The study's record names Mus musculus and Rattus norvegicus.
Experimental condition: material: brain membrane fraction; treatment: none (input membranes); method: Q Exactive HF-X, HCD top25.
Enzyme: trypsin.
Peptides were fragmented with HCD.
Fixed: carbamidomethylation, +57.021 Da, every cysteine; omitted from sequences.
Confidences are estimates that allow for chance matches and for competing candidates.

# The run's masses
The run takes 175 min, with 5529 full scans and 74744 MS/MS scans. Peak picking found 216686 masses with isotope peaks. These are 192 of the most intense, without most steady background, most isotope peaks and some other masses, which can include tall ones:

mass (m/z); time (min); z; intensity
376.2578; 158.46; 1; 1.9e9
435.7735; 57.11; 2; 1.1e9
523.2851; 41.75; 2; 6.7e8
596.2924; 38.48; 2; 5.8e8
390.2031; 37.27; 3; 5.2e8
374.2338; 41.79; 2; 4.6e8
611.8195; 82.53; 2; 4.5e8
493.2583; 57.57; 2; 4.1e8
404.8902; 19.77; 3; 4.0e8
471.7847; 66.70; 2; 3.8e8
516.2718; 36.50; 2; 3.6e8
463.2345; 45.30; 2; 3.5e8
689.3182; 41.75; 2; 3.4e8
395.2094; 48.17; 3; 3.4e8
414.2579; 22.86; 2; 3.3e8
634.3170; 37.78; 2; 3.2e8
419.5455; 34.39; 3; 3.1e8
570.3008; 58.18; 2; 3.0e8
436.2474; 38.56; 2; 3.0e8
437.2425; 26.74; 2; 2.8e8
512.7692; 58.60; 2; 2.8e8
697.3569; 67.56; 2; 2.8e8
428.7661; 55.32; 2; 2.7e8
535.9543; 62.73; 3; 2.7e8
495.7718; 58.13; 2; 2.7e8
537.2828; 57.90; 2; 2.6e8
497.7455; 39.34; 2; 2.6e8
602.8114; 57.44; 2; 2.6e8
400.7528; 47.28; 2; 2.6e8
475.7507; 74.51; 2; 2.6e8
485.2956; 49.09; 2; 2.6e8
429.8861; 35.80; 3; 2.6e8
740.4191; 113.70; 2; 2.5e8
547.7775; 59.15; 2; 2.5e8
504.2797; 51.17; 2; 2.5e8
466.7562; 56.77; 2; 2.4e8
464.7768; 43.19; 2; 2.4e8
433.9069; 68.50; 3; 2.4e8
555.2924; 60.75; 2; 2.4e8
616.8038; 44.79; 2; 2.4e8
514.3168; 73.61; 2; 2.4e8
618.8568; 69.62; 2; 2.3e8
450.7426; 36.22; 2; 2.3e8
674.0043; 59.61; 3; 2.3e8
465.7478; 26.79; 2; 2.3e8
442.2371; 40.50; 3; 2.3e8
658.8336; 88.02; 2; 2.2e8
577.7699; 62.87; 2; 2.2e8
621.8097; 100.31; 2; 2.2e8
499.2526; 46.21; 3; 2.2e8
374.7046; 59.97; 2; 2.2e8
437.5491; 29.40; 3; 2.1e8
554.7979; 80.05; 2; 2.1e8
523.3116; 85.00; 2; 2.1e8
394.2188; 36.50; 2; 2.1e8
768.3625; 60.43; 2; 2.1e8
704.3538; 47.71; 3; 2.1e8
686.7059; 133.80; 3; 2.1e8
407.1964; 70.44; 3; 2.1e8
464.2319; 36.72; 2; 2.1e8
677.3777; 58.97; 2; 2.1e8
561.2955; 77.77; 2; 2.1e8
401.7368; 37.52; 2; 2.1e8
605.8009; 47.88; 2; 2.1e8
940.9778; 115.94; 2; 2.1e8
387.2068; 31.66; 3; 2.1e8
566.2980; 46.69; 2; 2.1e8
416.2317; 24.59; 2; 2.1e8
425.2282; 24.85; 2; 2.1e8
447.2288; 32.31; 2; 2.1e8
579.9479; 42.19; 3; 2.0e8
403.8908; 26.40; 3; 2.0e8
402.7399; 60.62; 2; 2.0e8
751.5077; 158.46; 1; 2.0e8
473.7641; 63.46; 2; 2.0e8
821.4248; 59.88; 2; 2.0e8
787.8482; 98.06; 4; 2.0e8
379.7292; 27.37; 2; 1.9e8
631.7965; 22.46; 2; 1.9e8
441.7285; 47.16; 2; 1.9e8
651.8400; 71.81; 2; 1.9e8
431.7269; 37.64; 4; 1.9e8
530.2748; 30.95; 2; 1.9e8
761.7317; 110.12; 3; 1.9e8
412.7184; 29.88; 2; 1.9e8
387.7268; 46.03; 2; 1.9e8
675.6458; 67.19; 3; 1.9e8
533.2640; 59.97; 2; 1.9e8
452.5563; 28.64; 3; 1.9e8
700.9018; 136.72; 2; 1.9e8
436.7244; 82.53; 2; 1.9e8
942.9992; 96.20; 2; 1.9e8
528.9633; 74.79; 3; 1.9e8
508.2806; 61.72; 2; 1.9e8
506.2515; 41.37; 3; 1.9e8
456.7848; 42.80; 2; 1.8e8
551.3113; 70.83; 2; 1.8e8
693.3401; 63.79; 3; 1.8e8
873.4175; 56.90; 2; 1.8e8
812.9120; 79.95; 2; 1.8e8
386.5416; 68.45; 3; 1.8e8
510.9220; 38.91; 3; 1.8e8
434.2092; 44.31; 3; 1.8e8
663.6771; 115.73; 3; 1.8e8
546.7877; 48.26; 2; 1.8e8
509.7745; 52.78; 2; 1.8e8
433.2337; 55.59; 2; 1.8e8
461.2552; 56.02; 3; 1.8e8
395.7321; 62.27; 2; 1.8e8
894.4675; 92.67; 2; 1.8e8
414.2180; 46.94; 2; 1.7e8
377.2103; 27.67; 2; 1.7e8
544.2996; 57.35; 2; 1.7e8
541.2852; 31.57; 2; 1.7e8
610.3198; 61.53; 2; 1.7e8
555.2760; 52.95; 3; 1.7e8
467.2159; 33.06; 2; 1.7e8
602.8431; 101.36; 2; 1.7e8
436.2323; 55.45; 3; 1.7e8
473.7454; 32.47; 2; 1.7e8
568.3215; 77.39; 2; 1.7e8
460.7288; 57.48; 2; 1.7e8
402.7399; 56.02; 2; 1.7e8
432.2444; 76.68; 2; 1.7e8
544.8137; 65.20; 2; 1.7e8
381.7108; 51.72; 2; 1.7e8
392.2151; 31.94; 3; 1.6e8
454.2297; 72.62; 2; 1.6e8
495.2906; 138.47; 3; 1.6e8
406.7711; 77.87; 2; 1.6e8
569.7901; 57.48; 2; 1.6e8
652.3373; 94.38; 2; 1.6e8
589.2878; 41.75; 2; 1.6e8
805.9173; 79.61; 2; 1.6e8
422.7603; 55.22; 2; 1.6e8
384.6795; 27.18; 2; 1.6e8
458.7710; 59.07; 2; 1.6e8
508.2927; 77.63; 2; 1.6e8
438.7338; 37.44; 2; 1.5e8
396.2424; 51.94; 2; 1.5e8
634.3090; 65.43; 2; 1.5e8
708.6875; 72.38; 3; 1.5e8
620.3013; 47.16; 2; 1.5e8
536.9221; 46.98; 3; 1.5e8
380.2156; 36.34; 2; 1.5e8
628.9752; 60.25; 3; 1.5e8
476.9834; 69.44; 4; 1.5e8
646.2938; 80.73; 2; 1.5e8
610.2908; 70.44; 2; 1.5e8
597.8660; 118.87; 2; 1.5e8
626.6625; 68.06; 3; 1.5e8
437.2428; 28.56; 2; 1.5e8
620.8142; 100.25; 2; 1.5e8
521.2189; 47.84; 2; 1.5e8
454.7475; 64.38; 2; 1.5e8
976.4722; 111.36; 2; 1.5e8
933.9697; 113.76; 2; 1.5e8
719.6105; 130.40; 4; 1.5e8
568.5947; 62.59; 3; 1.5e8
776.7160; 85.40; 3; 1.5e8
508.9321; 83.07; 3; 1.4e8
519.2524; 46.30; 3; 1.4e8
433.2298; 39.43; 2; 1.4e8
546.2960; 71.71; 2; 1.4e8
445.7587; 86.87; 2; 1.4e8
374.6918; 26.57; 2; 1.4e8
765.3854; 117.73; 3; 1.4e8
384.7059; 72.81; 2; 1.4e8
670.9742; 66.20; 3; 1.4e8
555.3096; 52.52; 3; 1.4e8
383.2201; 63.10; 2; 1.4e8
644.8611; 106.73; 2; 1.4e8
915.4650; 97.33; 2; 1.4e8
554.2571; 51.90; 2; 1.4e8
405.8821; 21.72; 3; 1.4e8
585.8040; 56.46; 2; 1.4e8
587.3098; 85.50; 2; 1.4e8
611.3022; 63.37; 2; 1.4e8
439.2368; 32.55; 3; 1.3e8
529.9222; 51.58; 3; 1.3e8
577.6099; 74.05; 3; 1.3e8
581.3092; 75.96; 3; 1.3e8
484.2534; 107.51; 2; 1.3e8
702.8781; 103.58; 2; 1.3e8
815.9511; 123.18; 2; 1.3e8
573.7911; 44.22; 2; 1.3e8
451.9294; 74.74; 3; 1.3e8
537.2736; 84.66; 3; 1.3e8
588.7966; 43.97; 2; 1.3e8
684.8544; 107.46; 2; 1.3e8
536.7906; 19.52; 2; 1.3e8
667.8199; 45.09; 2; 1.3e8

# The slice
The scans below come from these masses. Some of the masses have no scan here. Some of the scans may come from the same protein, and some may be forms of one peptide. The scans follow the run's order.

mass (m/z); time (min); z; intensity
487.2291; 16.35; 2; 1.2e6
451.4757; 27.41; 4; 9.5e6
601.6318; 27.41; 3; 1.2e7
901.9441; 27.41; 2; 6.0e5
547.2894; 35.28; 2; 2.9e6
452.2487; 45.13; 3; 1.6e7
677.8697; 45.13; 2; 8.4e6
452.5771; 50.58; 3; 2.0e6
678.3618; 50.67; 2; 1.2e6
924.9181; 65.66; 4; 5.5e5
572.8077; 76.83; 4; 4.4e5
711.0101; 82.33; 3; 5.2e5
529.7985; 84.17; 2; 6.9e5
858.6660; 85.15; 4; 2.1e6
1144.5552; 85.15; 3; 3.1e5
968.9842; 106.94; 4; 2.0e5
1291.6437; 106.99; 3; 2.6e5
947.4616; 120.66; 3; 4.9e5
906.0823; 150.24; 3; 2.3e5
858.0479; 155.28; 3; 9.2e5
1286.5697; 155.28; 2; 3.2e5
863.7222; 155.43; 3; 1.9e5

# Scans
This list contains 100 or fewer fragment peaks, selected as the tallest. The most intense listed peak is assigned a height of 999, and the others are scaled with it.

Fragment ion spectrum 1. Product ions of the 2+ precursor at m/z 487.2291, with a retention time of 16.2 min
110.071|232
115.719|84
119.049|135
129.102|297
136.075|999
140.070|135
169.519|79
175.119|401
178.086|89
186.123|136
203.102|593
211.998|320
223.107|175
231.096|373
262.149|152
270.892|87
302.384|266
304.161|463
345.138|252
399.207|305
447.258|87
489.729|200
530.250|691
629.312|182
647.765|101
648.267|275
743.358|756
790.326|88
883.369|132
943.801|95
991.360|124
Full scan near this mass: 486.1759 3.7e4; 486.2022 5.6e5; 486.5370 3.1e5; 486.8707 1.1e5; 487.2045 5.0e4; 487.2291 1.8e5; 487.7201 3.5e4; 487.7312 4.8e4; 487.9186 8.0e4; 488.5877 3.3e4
Sequence: TENVMHSR (99%)
Source protein: G protein-regulated inducer of neurite outgrowth 1 (Gprin1, Q3UNH4)
Interpreted peaks:
mz,ion
110.071,immonium H
175.119,y1
203.102,a2
231.096,b2
262.149,y2
345.138,b3
399.207,y3
530.250,y4
629.312,y5
743.358,y6

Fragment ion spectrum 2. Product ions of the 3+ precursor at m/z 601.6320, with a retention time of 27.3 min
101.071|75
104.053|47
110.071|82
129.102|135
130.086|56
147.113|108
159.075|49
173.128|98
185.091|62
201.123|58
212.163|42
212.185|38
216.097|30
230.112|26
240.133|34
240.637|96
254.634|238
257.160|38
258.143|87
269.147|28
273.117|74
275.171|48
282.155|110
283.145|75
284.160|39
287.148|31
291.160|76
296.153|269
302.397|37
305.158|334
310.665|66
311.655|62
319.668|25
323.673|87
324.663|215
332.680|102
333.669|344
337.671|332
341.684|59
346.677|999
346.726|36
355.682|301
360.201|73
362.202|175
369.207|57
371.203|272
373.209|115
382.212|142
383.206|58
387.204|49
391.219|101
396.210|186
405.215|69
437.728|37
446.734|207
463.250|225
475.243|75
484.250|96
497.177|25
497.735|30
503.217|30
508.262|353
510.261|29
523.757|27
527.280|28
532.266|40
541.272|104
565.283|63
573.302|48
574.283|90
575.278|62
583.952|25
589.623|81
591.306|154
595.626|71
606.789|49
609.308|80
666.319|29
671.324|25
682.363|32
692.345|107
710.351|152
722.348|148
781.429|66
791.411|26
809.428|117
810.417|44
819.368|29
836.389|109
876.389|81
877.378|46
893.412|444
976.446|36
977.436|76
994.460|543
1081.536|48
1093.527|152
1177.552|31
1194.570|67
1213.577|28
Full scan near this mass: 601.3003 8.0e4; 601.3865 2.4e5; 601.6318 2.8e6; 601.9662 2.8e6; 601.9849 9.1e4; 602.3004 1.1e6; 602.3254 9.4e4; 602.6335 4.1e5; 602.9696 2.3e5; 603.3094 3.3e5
Sequence: RVDHTTVTGNMQTSQK (99%)
Source protein: G protein-regulated inducer of neurite outgrowth 1 (Gprin1, Q3UNH4)
Interpreted peaks:
mz,ion
101.071,immonium Q
104.053,immonium M
110.071,immonium H
129.102,y1-H2O
130.086,y1-NH3
147.113,y1
159.075,internal-TG
173.128,internal-TV-CO
201.123,internal-TV
216.097,internal-SQ
230.112,internal-QT
254.634,b4(2+)
257.160,y2-H2O
258.143,y2-NH3
273.117,internal-TGN
275.171,y2
305.158,b5(2+)
346.677,b6-H2O(2+)
355.682,b6(2+)
362.202,y3
371.203,b3
396.210,b7-H2O(2+)
405.215,b7(2+)
446.734,b8-H2O(2+)
463.250,y4
475.243,b9-H2O(2+)
484.250,b9(2+)
497.735,y9(2+)
508.262,b4
532.266,b10-H2O(2+)
541.272,b10(2+)
573.302,y5-H2O
574.283,y5-NH3
575.278,y5-NH3 M+1
591.306,y5
595.626,prec-H2O(3+)
606.789,b11(2+)
609.308,b5
682.363,a6
692.345,b6-H2O
710.351,b6
722.348,y6
781.429,a7
791.411,b7-H2O
809.428,b7
810.417,b7 M+1
819.368,y7-NH3
836.389,y7
876.389,y8-NH3
877.378,y8-NH3 M+1
893.412,y8
976.446,y9-H2O
977.436,y9-NH3
994.460,y9
1081.536,b10
1093.527,y10
1177.552,y11-NH3
1194.570,y11

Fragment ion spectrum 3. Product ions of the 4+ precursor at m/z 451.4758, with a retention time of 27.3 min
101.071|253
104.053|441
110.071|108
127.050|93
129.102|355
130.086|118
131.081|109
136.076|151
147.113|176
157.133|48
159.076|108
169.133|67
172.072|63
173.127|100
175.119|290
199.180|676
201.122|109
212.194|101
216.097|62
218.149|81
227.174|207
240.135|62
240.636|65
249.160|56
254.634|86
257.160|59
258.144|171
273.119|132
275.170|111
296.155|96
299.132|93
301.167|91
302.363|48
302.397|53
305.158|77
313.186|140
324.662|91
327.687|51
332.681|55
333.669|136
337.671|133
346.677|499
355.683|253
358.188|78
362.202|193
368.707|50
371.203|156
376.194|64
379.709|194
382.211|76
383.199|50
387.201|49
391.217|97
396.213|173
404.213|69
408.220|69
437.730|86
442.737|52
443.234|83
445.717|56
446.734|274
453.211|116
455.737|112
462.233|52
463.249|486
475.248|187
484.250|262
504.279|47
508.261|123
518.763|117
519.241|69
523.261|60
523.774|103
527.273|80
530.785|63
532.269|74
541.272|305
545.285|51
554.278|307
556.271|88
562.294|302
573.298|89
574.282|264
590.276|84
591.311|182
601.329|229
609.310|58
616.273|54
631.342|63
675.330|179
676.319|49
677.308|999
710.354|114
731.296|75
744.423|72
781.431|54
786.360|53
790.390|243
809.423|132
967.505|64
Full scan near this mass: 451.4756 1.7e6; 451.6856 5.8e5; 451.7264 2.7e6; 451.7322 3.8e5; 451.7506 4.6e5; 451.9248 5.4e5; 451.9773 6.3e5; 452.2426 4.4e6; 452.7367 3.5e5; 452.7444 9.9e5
Same neutral mass as scan 2, in a different charge state and at about the same time. The peaks in common include that scan's b7, b9(2+), b10(2+), y1, y2, y3, y4 and y5.
Sequence: RVDHTTVTGNMQTSQK (99%)
Source protein: G protein-regulated inducer of neurite outgrowth 1 (Gprin1, Q3UNH4)
Interpreted peaks:
mz,ion
101.071,immonium Q
104.053,immonium M
110.071,immonium H
129.102,y1-H2O
130.086,y1-NH3
147.113,y1
254.634,b4(2+)
257.160,y2-H2O
258.144,y2-NH3
273.119,internal-TGN
275.170,y2
296.155,y5(2+)
305.158,b5(2+)
346.677,b6-H2O(2+)
355.683,b6(2+)
362.202,y3
371.203,b3
396.213,b7-H2O(2+)
446.734,b8-H2O(2+)
453.211,internal-VDHT
455.737,b8(2+)
463.249,y4
475.248,b9-H2O(2+)
484.250,b9(2+)
508.261,b4
532.269,b10-H2O(2+)
541.272,b10(2+)
573.298,y5-H2O
574.282,y5-NH3
591.311,y5
609.310,b5
710.354,b6
781.431,a7
809.423,b7

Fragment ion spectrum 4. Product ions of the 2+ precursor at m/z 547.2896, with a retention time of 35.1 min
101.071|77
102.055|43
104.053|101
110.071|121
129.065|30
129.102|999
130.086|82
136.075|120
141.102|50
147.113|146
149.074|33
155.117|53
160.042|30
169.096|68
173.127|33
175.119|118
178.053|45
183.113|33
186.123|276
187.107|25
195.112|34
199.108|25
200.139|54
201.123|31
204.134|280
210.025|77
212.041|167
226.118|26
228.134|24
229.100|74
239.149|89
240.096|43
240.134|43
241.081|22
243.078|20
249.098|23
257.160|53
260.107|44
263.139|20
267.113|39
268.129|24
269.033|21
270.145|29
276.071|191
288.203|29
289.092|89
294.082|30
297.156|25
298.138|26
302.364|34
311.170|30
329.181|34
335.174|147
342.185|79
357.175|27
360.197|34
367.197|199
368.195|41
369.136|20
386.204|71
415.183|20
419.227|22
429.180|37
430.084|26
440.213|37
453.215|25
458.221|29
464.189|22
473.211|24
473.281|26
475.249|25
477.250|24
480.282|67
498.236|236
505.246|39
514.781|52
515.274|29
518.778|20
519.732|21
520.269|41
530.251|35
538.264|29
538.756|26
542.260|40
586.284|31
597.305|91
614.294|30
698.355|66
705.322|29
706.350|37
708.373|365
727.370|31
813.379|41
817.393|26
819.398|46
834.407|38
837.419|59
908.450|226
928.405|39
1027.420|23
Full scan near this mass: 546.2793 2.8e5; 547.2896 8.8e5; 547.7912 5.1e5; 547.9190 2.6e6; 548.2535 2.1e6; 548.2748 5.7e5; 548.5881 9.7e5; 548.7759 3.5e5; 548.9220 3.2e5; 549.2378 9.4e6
Sequence: GKAEPMIYGK (99%)
Source protein: G protein-regulated inducer of neurite outgrowth 1 (Gprin1, Q3UNH4)
Interpreted peaks:
mz,ion
102.055,immonium E
104.053,immonium M
129.102,y1-H2O
130.086,y1-NH3
136.075,immonium Y
147.113,y1
169.096,b2-NH3
186.123,b2
187.107,y2-NH3
204.134,y2
239.149,b3-H2O
240.134,b3-NH3
257.160,b3
298.138,internal-AEP
311.170,internal-KAE-H2O
329.181,internal-KAE
342.185,internal-PMI
367.197,y3
368.195,b4-H2O
386.204,b4
429.180,internal-AEPM
480.282,y4
505.246,internal-PMIY
518.778,y9(2+)
614.294,b6
708.373,y6
727.370,b7
819.398,y7-H2O
837.419,y7
908.450,y8

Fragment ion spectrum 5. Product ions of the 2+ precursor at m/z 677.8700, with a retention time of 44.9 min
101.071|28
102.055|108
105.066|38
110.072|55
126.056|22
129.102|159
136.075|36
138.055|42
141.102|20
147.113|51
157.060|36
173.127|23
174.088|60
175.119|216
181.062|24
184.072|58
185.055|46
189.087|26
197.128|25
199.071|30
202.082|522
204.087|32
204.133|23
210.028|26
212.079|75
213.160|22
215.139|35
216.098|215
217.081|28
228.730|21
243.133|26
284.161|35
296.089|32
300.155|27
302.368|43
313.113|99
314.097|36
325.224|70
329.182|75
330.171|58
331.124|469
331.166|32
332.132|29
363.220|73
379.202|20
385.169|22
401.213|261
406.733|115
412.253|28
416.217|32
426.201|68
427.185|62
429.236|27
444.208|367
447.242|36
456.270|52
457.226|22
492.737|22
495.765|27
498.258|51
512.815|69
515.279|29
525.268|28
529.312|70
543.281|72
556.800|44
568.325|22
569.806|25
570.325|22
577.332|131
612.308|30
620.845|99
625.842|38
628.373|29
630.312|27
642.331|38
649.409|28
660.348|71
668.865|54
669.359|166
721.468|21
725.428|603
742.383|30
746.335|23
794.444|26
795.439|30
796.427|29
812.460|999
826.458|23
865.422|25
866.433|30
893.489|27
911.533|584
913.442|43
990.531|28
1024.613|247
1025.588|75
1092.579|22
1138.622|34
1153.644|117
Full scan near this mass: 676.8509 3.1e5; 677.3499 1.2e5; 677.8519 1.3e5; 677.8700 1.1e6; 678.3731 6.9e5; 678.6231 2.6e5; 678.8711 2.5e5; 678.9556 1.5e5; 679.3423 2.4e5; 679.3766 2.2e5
Sequence: NSELVSPVKPER (99%)
Source protein: G protein-regulated inducer of neurite outgrowth 1 (Gprin1, Q3UNH4)
Interpreted peaks:
mz,ion
102.055,immonium E
174.088,a2
175.119,y1
184.072,b2-H2O
185.055,b2-NH3
189.087,internal-SE-CO
197.128,internal-PV
199.071,internal-SE-H2O
202.082,b2
213.160,internal-LV
215.139,internal-EL-CO
217.081,internal-SE
243.133,internal-EL
284.161,internal-VSP
313.113,b3-H2O
314.097,b3-NH3
325.224,internal-PVK
330.171,internal-SEL
331.124,b3
332.132,b3 M+1
363.220,y6(2+)
401.213,y3
406.733,y7(2+)
412.253,internal-SPVK
416.217,a4
426.201,b4-H2O
427.185,b4-NH3
429.236,internal-SELV
444.208,b4
456.270,y8(2+)
512.815,y9(2+)
515.279,a5
525.268,b5-H2O
529.312,y4
543.281,b5
568.325,y10-H2O(2+)
577.332,y10(2+)
612.308,b6-H2O
620.845,y11(2+)
628.373,y5
630.312,b6
668.865,prec-H2O(2+)
669.359,prec-NH3(2+)
725.428,y6
794.444,y7-H2O
795.439,y7-NH3
812.460,y7
911.533,y8
1024.613,y9
1153.644,y10

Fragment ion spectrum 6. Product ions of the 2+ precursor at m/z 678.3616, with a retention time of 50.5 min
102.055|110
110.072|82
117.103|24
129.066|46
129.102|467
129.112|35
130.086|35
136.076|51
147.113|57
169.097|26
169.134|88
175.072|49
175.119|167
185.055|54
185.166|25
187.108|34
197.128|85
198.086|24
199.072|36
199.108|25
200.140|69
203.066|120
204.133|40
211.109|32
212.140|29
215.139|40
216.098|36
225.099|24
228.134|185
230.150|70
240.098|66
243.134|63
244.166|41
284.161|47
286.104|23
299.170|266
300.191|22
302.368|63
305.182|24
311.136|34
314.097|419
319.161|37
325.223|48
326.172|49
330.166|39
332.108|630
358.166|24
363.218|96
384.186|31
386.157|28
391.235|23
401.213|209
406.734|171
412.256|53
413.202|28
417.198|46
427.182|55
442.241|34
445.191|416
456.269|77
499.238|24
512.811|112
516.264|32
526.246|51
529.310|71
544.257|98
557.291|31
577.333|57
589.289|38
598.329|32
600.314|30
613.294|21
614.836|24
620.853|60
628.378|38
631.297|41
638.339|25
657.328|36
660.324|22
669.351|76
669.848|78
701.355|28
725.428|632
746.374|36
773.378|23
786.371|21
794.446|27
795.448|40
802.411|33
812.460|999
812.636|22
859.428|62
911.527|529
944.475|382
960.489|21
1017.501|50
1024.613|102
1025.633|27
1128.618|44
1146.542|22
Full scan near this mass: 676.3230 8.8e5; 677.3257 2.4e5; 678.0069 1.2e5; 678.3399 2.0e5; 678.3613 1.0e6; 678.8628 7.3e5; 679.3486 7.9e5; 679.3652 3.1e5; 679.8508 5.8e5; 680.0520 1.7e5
Against scan 5, the neutral mass is about 0.98 Da heavier. The peaks in common include scan 5's y7, y7(2+), y8, y8(2+), y9, y9(2+), y10(2+) and y11(2+). Shifted by that mass: that scan's b2 to 203.066, b3 to 332.108, b4 to 445.191, b5 to 544.257, b6 to 631.297.
Sequence: N[Deamidated]SELVSPVKPER (99%)
Source protein: G protein-regulated inducer of neurite outgrowth 1 (Gprin1, Q3UNH4)
Interpreted peaks:
mz,ion
102.055,immonium E
129.112,immonium R
169.097,internal-VS-H2O
169.134,internal-PV-CO
175.072,a2
175.119,y1
185.055,b2-H2O
187.108,internal-VS
197.128,internal-PV
203.066,b2
215.139,internal-EL-CO
243.134,internal-EL
284.161,internal-VSP
300.191,internal-LVS
314.097,b3-H2O
325.223,internal-PVK
330.166,internal-SEL
332.108,b3
363.218,y6(2+)
384.186,y3-NH3
401.213,y3
406.734,y7(2+)
412.256,internal-SPVK
417.198,a4
427.182,b4-H2O
445.191,b4
456.269,y8(2+)
512.811,y9(2+)
516.264,a5
526.246,b5-H2O
529.310,y4
544.257,b5
577.333,y10(2+)
620.853,y11(2+)
628.378,y5
631.297,b6
669.351,prec-H2O(2+)
669.848,prec-NH3(2+)
725.428,y6
794.446,y7-H2O
812.460,y7
911.527,y8
1024.613,y9
1025.633,y9 M+1

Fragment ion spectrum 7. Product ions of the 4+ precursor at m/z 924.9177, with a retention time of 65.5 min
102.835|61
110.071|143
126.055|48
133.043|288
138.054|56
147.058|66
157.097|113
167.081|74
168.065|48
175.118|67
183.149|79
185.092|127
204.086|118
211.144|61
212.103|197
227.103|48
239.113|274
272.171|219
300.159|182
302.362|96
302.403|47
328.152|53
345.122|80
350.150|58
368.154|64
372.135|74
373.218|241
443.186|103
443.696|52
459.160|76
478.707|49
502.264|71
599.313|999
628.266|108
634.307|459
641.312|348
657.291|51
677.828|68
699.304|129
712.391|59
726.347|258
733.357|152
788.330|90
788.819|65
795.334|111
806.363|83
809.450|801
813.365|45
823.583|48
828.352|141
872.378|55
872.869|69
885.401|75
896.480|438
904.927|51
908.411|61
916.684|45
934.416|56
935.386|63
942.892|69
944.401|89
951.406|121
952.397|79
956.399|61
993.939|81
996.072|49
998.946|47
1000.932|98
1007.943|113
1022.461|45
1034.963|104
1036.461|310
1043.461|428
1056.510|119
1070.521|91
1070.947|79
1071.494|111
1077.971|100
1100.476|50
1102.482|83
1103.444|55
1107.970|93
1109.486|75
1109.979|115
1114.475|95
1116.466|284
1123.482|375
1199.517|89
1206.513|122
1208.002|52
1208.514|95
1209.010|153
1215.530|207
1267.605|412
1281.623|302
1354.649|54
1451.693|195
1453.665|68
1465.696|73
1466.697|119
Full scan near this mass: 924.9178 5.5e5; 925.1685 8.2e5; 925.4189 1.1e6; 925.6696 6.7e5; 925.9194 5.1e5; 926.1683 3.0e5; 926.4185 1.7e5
Sequence: unknown

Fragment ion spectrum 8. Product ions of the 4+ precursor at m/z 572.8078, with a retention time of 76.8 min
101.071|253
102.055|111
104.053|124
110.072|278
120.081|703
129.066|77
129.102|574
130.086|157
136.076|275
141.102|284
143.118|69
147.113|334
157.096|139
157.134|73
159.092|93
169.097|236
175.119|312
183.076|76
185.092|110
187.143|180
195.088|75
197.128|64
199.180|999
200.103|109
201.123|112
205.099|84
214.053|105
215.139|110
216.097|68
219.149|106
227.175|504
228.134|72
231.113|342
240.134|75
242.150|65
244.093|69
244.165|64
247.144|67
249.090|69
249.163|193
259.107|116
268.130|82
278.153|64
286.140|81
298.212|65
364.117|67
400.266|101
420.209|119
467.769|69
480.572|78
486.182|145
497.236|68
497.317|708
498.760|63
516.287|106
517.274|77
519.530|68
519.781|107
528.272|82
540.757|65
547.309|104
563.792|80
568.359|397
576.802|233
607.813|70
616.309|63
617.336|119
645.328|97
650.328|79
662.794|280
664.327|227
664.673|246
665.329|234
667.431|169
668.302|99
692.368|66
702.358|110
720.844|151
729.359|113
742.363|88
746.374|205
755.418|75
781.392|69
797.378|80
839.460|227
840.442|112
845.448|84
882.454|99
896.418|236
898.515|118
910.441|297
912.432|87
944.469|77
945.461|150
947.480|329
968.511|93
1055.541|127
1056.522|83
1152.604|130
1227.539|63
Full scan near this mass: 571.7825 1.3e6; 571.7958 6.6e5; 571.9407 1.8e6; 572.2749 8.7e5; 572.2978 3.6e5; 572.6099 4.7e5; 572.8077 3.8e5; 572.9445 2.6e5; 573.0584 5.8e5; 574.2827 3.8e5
Sequence: IIAPPERDMLPSEGDVAPPKR (99%)
Source protein: Capping protein inhibiting regulator of actin like (Cracdl, E9Q3M9)
Interpreted peaks:
mz,ion
102.055,immonium E
104.053,immonium M
175.119,y1
199.180,a2
227.175,b2
249.163,y4(2+)
286.140,internal-DVA
298.212,b3
400.266,y3
486.182,internal-PSEGD
497.317,y4
528.272,y10(2+)
568.359,y5
576.802,y11(2+)
617.336,b11(2+)
664.327,y18(3+)
664.673,y18(3+) M+1
667.431,y6
742.363,internal-PERDML
839.460,y8
947.480,y17(2+)
968.511,y9
1055.541,y10
1152.604,y11

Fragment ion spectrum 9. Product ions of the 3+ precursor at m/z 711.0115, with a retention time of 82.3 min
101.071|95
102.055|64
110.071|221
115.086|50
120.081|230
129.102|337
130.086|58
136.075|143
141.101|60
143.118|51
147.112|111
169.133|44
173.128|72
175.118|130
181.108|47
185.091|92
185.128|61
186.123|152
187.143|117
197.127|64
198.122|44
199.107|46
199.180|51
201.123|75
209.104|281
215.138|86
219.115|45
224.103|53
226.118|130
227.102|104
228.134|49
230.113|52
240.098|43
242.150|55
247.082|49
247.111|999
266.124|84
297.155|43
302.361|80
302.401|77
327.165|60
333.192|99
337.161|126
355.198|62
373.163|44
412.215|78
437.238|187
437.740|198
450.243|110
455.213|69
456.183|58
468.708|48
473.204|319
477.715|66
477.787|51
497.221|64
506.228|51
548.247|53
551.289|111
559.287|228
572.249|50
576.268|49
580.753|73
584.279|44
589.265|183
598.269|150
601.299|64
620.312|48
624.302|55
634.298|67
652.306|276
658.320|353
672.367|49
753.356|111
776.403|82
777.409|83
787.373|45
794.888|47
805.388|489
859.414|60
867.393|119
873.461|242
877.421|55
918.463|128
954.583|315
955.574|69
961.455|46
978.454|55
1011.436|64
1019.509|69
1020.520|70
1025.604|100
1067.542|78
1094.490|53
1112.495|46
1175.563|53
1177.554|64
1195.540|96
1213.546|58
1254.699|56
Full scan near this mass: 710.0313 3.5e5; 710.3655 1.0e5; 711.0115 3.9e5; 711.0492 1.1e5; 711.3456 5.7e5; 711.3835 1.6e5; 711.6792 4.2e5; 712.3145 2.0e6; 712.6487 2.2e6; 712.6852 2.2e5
Sequence: AHGALTSDNSGTTLFGKPEPM (99%)
Source protein: G protein-regulated inducer of neurite outgrowth 1 (Gprin1, Q3UNH4)
Interpreted peaks:
mz,ion
102.055,immonium E
110.071,immonium H
120.081,immonium F
181.108,a2
185.128,internal-AL
186.123,internal-GK
187.143,internal-LT-CO
197.127,internal-LT-H2O
199.107,internal-PE-CO
209.104,b2
215.138,internal-LT
227.102,internal-PE
242.150,internal-GAL
247.111,y2
266.124,b3
333.192,internal-FGK
337.161,b4
355.198,internal-KPE
412.215,internal-GKPE
450.243,b5
468.708,b10-H2O(2+)
473.204,y4
477.715,b10(2+)
497.221,b11-H2O(2+)
506.228,b11(2+)
551.289,b6
584.279,y5-NH3
598.269,b13-H2O(2+)
601.299,y5
620.312,b7-H2O
624.302,y12-NH3(2+)
658.320,y6
753.356,b8
787.373,y7-H2O
805.388,y7
867.393,b9
918.463,y8
1011.436,b11
1019.509,y9
1020.520,y9 M+1
1094.490,b12-H2O
1112.495,b12
1195.540,b13-H2O
1213.546,b13

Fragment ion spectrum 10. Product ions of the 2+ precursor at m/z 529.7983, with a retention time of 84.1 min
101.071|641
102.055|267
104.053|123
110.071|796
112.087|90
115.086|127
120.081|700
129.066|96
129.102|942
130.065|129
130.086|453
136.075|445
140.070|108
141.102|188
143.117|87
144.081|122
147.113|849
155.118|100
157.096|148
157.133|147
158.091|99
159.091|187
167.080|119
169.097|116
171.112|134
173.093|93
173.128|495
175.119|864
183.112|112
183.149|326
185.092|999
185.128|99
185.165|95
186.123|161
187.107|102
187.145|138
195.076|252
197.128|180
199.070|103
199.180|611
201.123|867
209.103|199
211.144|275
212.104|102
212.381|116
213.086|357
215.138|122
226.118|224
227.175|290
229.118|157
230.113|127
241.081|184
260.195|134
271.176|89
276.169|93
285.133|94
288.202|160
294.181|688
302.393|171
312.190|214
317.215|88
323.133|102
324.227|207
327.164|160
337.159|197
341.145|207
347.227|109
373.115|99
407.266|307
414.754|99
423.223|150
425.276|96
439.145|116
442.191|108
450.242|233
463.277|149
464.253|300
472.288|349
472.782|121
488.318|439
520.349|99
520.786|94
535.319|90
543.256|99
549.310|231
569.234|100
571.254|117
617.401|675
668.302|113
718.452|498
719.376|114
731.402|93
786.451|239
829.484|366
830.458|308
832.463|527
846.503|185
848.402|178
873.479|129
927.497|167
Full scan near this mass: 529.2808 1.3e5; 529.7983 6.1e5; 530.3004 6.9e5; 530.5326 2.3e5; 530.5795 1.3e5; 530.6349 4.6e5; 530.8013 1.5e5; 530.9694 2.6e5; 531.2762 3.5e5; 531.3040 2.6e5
Sequence: DPQTPLIFK (98%)
Source protein: Presequence protease, mitochondrial (Pitrm1, Q8K411)
Interpreted peaks:
mz,ion
101.071,immonium Q
120.081,immonium F
129.102,y1-H2O
130.086,y1-NH3
147.113,y1
185.092,a2
195.076,b2-H2O
213.086,b2
276.169,y2-H2O
294.181,y2
312.190,internal-TPL
323.133,b3-H2O
324.227,internal-PLI
327.164,internal-PQT
341.145,b3
407.266,y3
414.754,y7-H2O(2+)
425.276,internal-TPLI
442.191,b4
463.277,y8-H2O(2+)
472.288,y8(2+)
472.782,y8(2+) M+1
520.349,y4
520.786,prec-H2O(2+)
617.401,y5
718.452,y6
829.484,y7-NH3
846.503,y7

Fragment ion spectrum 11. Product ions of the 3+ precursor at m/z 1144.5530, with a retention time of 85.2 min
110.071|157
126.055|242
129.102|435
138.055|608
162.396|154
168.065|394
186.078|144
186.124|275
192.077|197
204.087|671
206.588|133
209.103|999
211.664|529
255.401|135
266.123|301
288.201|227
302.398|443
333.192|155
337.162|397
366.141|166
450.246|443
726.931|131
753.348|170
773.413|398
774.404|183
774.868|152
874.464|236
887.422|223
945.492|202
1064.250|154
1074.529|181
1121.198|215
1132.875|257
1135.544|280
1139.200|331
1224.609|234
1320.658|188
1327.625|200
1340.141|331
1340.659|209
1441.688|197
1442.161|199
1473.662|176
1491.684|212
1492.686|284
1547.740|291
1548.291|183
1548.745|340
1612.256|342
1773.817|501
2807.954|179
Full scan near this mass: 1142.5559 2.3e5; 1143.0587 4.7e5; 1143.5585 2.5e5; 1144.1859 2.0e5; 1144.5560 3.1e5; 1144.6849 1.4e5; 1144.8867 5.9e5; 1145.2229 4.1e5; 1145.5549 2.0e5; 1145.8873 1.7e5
Relative to scan 9, the neutral mass is about 1300.62 Da heavier. Shared peaks include scan 9's b2, b3, b4, b5 and b8. Moved by the same mass: that scan's y2 to 1547.740 (y15 here), y4 to 1773.817 (y17 here).
Sequence: AHGALTSDNSGTTLFGKPEPMSSAEATPTASEIR (90%)
Source protein: G protein-regulated inducer of neurite outgrowth 1 (Gprin1, Q3UNH4)
Interpreted peaks:
mz,ion
110.071,immonium H
186.124,internal-GK
209.103,b2
266.123,b3
288.201,y2
333.192,internal-FGK
337.162,b4
450.246,b5
753.348,b8
773.413,y7
774.404,y7 M+1
874.464,y8
887.422,y17(2+)
945.492,y9
1074.529,y10
1135.544,b23-NH3(2+)
1340.141,y26(2+)
1340.659,y26(2+) M+1
1473.662,b15
1491.684,y29(2+)
1547.740,y15
1548.745,y15 M+1
1612.256,y32(2+)
1773.817,y17

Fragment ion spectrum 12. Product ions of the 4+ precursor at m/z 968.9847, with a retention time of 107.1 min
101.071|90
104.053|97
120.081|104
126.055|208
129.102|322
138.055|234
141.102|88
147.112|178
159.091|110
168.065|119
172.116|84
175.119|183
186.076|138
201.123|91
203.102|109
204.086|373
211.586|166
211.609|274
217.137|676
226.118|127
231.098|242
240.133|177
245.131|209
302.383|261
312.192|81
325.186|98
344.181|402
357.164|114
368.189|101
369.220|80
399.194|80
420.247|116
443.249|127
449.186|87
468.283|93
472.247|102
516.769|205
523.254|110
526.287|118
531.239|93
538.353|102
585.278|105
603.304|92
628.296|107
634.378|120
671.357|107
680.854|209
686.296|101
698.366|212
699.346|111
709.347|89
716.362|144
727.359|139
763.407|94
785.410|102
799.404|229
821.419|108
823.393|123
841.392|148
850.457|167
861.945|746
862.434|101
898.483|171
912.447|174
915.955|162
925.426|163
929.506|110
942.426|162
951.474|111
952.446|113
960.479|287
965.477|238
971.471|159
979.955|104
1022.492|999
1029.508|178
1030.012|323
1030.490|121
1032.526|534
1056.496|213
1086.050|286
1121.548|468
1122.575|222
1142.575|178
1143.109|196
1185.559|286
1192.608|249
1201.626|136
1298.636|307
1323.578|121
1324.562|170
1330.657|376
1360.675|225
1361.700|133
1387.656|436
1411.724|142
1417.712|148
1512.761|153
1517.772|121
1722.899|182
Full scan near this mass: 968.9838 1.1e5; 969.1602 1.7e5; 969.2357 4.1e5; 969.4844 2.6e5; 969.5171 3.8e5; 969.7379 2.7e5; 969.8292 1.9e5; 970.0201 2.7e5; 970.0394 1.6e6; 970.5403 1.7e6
Sequence: TELVSSVTVAPVTSENVNPVCSGGAGPAAVGN[Deamidated]SETLSSVK (90%)
Source protein: G protein-regulated inducer of neurite outgrowth 1 (Gprin1, Q3UNH4)
Interpreted peaks:
mz,ion
129.102,y1-H2O
147.112,y1
203.102,a2
226.118,internal-AGP
231.098,b2
240.133,internal-PAA
344.181,b3
420.247,y4
443.249,b4
628.296,internal-PVTSEN
634.378,y6
680.854,y14(2+)
698.366,b7-H2O
709.347,y15(2+)
716.362,b7
763.407,y7
799.404,b8-H2O
850.457,y8
898.483,b9-H2O
925.426,y20(2+)
965.477,y9
1022.492,y10
1121.548,y11
1192.608,y12
1360.675,y14
1361.700,y14 M+1
1417.712,y15

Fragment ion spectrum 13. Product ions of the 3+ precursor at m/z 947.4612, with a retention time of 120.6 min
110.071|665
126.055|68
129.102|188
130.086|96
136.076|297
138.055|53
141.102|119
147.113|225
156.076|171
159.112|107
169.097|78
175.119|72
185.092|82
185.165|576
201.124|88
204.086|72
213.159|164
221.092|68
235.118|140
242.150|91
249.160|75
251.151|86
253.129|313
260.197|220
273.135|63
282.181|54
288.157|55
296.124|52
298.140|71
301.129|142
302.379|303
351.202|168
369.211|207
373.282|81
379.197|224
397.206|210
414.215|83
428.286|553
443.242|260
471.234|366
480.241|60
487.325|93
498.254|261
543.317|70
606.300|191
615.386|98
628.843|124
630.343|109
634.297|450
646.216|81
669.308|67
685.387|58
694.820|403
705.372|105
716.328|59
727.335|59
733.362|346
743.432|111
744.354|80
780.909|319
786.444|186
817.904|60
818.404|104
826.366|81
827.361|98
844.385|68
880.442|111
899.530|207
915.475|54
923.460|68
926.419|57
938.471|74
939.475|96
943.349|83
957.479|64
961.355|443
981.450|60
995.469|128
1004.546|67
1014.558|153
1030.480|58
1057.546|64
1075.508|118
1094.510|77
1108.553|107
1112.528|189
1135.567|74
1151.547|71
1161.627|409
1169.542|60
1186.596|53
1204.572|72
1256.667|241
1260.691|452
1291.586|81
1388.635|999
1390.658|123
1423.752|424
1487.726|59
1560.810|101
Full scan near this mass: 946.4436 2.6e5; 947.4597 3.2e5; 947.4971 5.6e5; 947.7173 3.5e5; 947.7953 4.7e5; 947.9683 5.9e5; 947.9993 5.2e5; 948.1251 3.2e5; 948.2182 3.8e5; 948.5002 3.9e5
Sequence: [Gln->pyro-Glu]-QVSVTNDGSQLGALVPSECGDLSDPALK (99%)
Source protein: IQ motif and SEC7 domain-containing protein 1 (Iqsec1, Q8R0S2)
Interpreted peaks:
mz,ion
129.102,y1-H2O
130.086,y1-NH3
147.113,y1
242.150,internal-LGA
260.197,y2
282.181,internal-PAL
288.157,internal-SVT
298.140,b3
369.211,a4
379.197,b4-H2O
397.206,b4
428.286,y4
480.241,b5-H2O
498.254,b5
543.317,y5
630.343,y6
646.216,internal-PSECGD
694.820,y13(2+)
727.335,b7
743.432,y7
744.354,y14(2+)
915.475,y9
1057.546,y21(2+)
1075.508,y10
1094.510,b11-H2O
1112.528,b11
1151.547,b12-H2O
1169.542,b12
1204.572,y11
1291.586,y12
1388.635,y13
1487.726,y14

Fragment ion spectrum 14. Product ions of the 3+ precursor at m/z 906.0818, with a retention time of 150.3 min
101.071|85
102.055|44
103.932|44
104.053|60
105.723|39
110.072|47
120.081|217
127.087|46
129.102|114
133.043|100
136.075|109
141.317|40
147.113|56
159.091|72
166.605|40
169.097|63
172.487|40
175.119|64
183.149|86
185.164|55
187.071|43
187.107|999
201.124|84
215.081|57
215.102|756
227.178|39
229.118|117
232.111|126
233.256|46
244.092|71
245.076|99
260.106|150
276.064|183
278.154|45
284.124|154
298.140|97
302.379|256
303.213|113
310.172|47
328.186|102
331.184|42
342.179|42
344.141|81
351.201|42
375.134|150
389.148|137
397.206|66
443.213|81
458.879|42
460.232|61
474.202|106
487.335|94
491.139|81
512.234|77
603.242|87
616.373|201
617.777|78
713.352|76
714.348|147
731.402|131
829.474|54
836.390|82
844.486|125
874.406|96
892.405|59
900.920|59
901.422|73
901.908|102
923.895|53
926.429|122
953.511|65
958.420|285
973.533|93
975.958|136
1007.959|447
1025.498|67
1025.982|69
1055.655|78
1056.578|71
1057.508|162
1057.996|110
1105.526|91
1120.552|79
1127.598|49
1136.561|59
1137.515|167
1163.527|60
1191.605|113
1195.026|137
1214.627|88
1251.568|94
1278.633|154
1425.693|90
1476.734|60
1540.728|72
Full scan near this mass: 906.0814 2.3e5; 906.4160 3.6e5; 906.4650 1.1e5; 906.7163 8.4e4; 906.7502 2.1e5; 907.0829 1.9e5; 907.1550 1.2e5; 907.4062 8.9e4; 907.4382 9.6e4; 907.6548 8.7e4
Sequence: DVLDCVVDEMDFSAM[Oxidation]ELDEALRK (90%)
Source protein: IQ motif and SEC7 domain-containing protein 1 (Iqsec1, Q8R0S2)
Interpreted peaks:
mz,ion
102.055,immonium E
104.053,immonium M
120.081,immonium F
129.102,y1-H2O
133.043,immonium C(cam)
147.113,y1
187.107,a2
201.124,internal-LD-CO
215.102,b2
229.118,internal-LD
232.111,internal-CV-CO
245.076,internal-DE
260.106,internal-CV
276.064,internal-DC
303.213,y2
310.172,b3-H2O
328.186,b3
344.141,internal-VDE
375.134,internal-DCV
389.148,internal-LDC
443.213,b4
474.202,internal-DCVV
487.335,y4
491.139,internal-DEMD
603.242,b5
616.373,y5
713.352,y12(2+)
731.402,y6
836.390,y14(2+)
844.486,y7
892.405,y15-NH3(2+)
900.920,y15(2+)
901.422,y15(2+) M+1
926.429,y16-CH4SO(2+)
958.420,y16(2+)
973.533,y8
975.958,y17-CH4SO(2+)
1007.959,y17(2+)
1025.498,y18-CH4SO(2+)
1056.578,y9-CH4SO
1057.508,y18(2+)
1057.996,y18(2+) M+1
1120.552,y9
1127.598,y10-CH4SO
1137.515,y19(2+)
1191.605,y10
1195.026,y20(2+)
1214.627,y11-CH4SO
1251.568,y21(2+)
1278.633,y11
1425.693,y12
1476.734,y13-CH4SO
1540.728,y13

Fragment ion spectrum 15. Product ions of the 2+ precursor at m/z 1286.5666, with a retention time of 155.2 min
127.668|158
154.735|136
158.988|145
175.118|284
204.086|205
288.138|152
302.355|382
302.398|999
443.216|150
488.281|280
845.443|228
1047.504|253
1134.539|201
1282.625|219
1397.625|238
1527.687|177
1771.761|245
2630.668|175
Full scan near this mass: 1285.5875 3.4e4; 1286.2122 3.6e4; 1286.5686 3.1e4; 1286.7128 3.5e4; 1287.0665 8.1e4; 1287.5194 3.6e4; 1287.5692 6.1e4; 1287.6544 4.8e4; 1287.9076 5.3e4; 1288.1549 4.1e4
Against scan 14, this peptide measures about 144.10 Da lighter. Recurring here: that scan's b4. Shifted by that mass: scan 14's y10 to 1047.504 (y9 here), y11 to 1134.539 (y10 here).
Sequence: DVLDCVVDEMDFSAMELDEALR (90%)
Source protein: IQ motif and SEC7 domain-containing protein 1 (Iqsec1, Q8R0S2)
Interpreted peaks:
mz,ion
175.118,y1
443.216,b4
488.281,y4
845.443,y7
1047.504,y9
1134.539,y10
1527.687,y13
1771.761,y15

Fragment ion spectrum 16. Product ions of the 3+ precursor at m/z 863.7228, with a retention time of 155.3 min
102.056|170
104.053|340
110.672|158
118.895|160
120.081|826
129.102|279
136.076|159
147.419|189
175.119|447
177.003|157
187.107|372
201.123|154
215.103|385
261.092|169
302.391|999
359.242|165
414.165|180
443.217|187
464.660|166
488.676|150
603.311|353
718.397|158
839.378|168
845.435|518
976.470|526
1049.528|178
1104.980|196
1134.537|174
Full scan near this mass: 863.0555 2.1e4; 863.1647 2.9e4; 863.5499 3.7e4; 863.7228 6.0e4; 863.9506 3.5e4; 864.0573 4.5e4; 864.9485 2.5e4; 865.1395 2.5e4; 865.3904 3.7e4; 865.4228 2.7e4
Sequence: DVLDCVVDEM[Oxidation]DFSAMELDEALR via the M+1 peak (90%)
Source protein: IQ motif and SEC7 domain-containing protein 1 (Iqsec1, Q8R0S2)
Interpreted peaks:
mz,ion
102.056,immonium E
104.053,immonium M
120.081,immonium F
175.119,y1
187.107,a2
215.103,b2
261.092,internal-ME
359.242,y3
443.217,b4
603.311,y5
845.435,y7
976.470,y8
1134.537,y10

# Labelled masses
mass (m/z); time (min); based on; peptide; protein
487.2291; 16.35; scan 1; TENVMHSR; Gprin1
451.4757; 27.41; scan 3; RVDHTTVTGNMQTSQK; Gprin1
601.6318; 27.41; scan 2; RVDHTTVTGNMQTSQK; Gprin1
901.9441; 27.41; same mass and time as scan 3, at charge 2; RVDHTTVTGNMQTSQK; Gprin1
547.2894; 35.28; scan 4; GKAEPMIYGK; Gprin1
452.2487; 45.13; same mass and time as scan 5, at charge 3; NSELVSPVKPER; Gprin1
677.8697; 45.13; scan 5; NSELVSPVKPER; Gprin1
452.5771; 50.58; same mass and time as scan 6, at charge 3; N[Deamidated]SELVSPVKPER; Gprin1
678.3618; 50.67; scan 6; N[Deamidated]SELVSPVKPER; Gprin1
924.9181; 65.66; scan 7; unassigned; -
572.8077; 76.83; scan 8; IIAPPERDMLPSEGDVAPPKR; Cracdl
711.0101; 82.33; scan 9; AHGALTSDNSGTTLFGKPEPM; Gprin1
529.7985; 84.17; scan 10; DPQTPLIFK; Pitrm1
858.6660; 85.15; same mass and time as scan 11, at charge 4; AHGALTSDNSGTTLFGKPEPMSSAEATPTASEIR; Gprin1
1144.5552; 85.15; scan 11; AHGALTSDNSGTTLFGKPEPMSSAEATPTASEIR; Gprin1
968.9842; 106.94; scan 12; TELVSSVTVAPVTSENVNPVCSGGAGPAAVGN[Deamidated]SETLSSVK; Gprin1
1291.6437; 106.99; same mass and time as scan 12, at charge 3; TELVSSVTVAPVTSENVNPVCSGGAGPAAVGN[Deamidated]SETLSSVK; Gprin1
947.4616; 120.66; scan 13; [Gln->pyro-Glu]-QVSVTNDGSQLGALVPSECGDLSDPALK; Iqsec1
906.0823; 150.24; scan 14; DVLDCVVDEMDFSAM[Oxidation]ELDEALRK; Iqsec1
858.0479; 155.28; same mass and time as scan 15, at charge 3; DVLDCVVDEMDFSAMELDEALR; Iqsec1
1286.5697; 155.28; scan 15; DVLDCVVDEMDFSAMELDEALR; Iqsec1
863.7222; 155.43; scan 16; DVLDCVVDEM[Oxidation]DFSAMELDEALR via the M+1 peak; Iqsec1

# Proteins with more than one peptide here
- Scans 1, 2, 3, 4, 5, 6, 9, 11 and 12: 7 peptides of G protein-regulated inducer of neurite outgrowth 1 (Gprin1, Q3UNH4). These scans cover residues 65-98, 136-145, 206-213, 263-302, 364-375 and 404-419 of its 932 residues.
- Scans 13, 14, 15 and 16: 3 peptides of IQ motif and SEC7 domain-containing protein 1 (Iqsec1, Q8R0S2). These scans cover residues 195-222 and 586-608 of its 961 residues.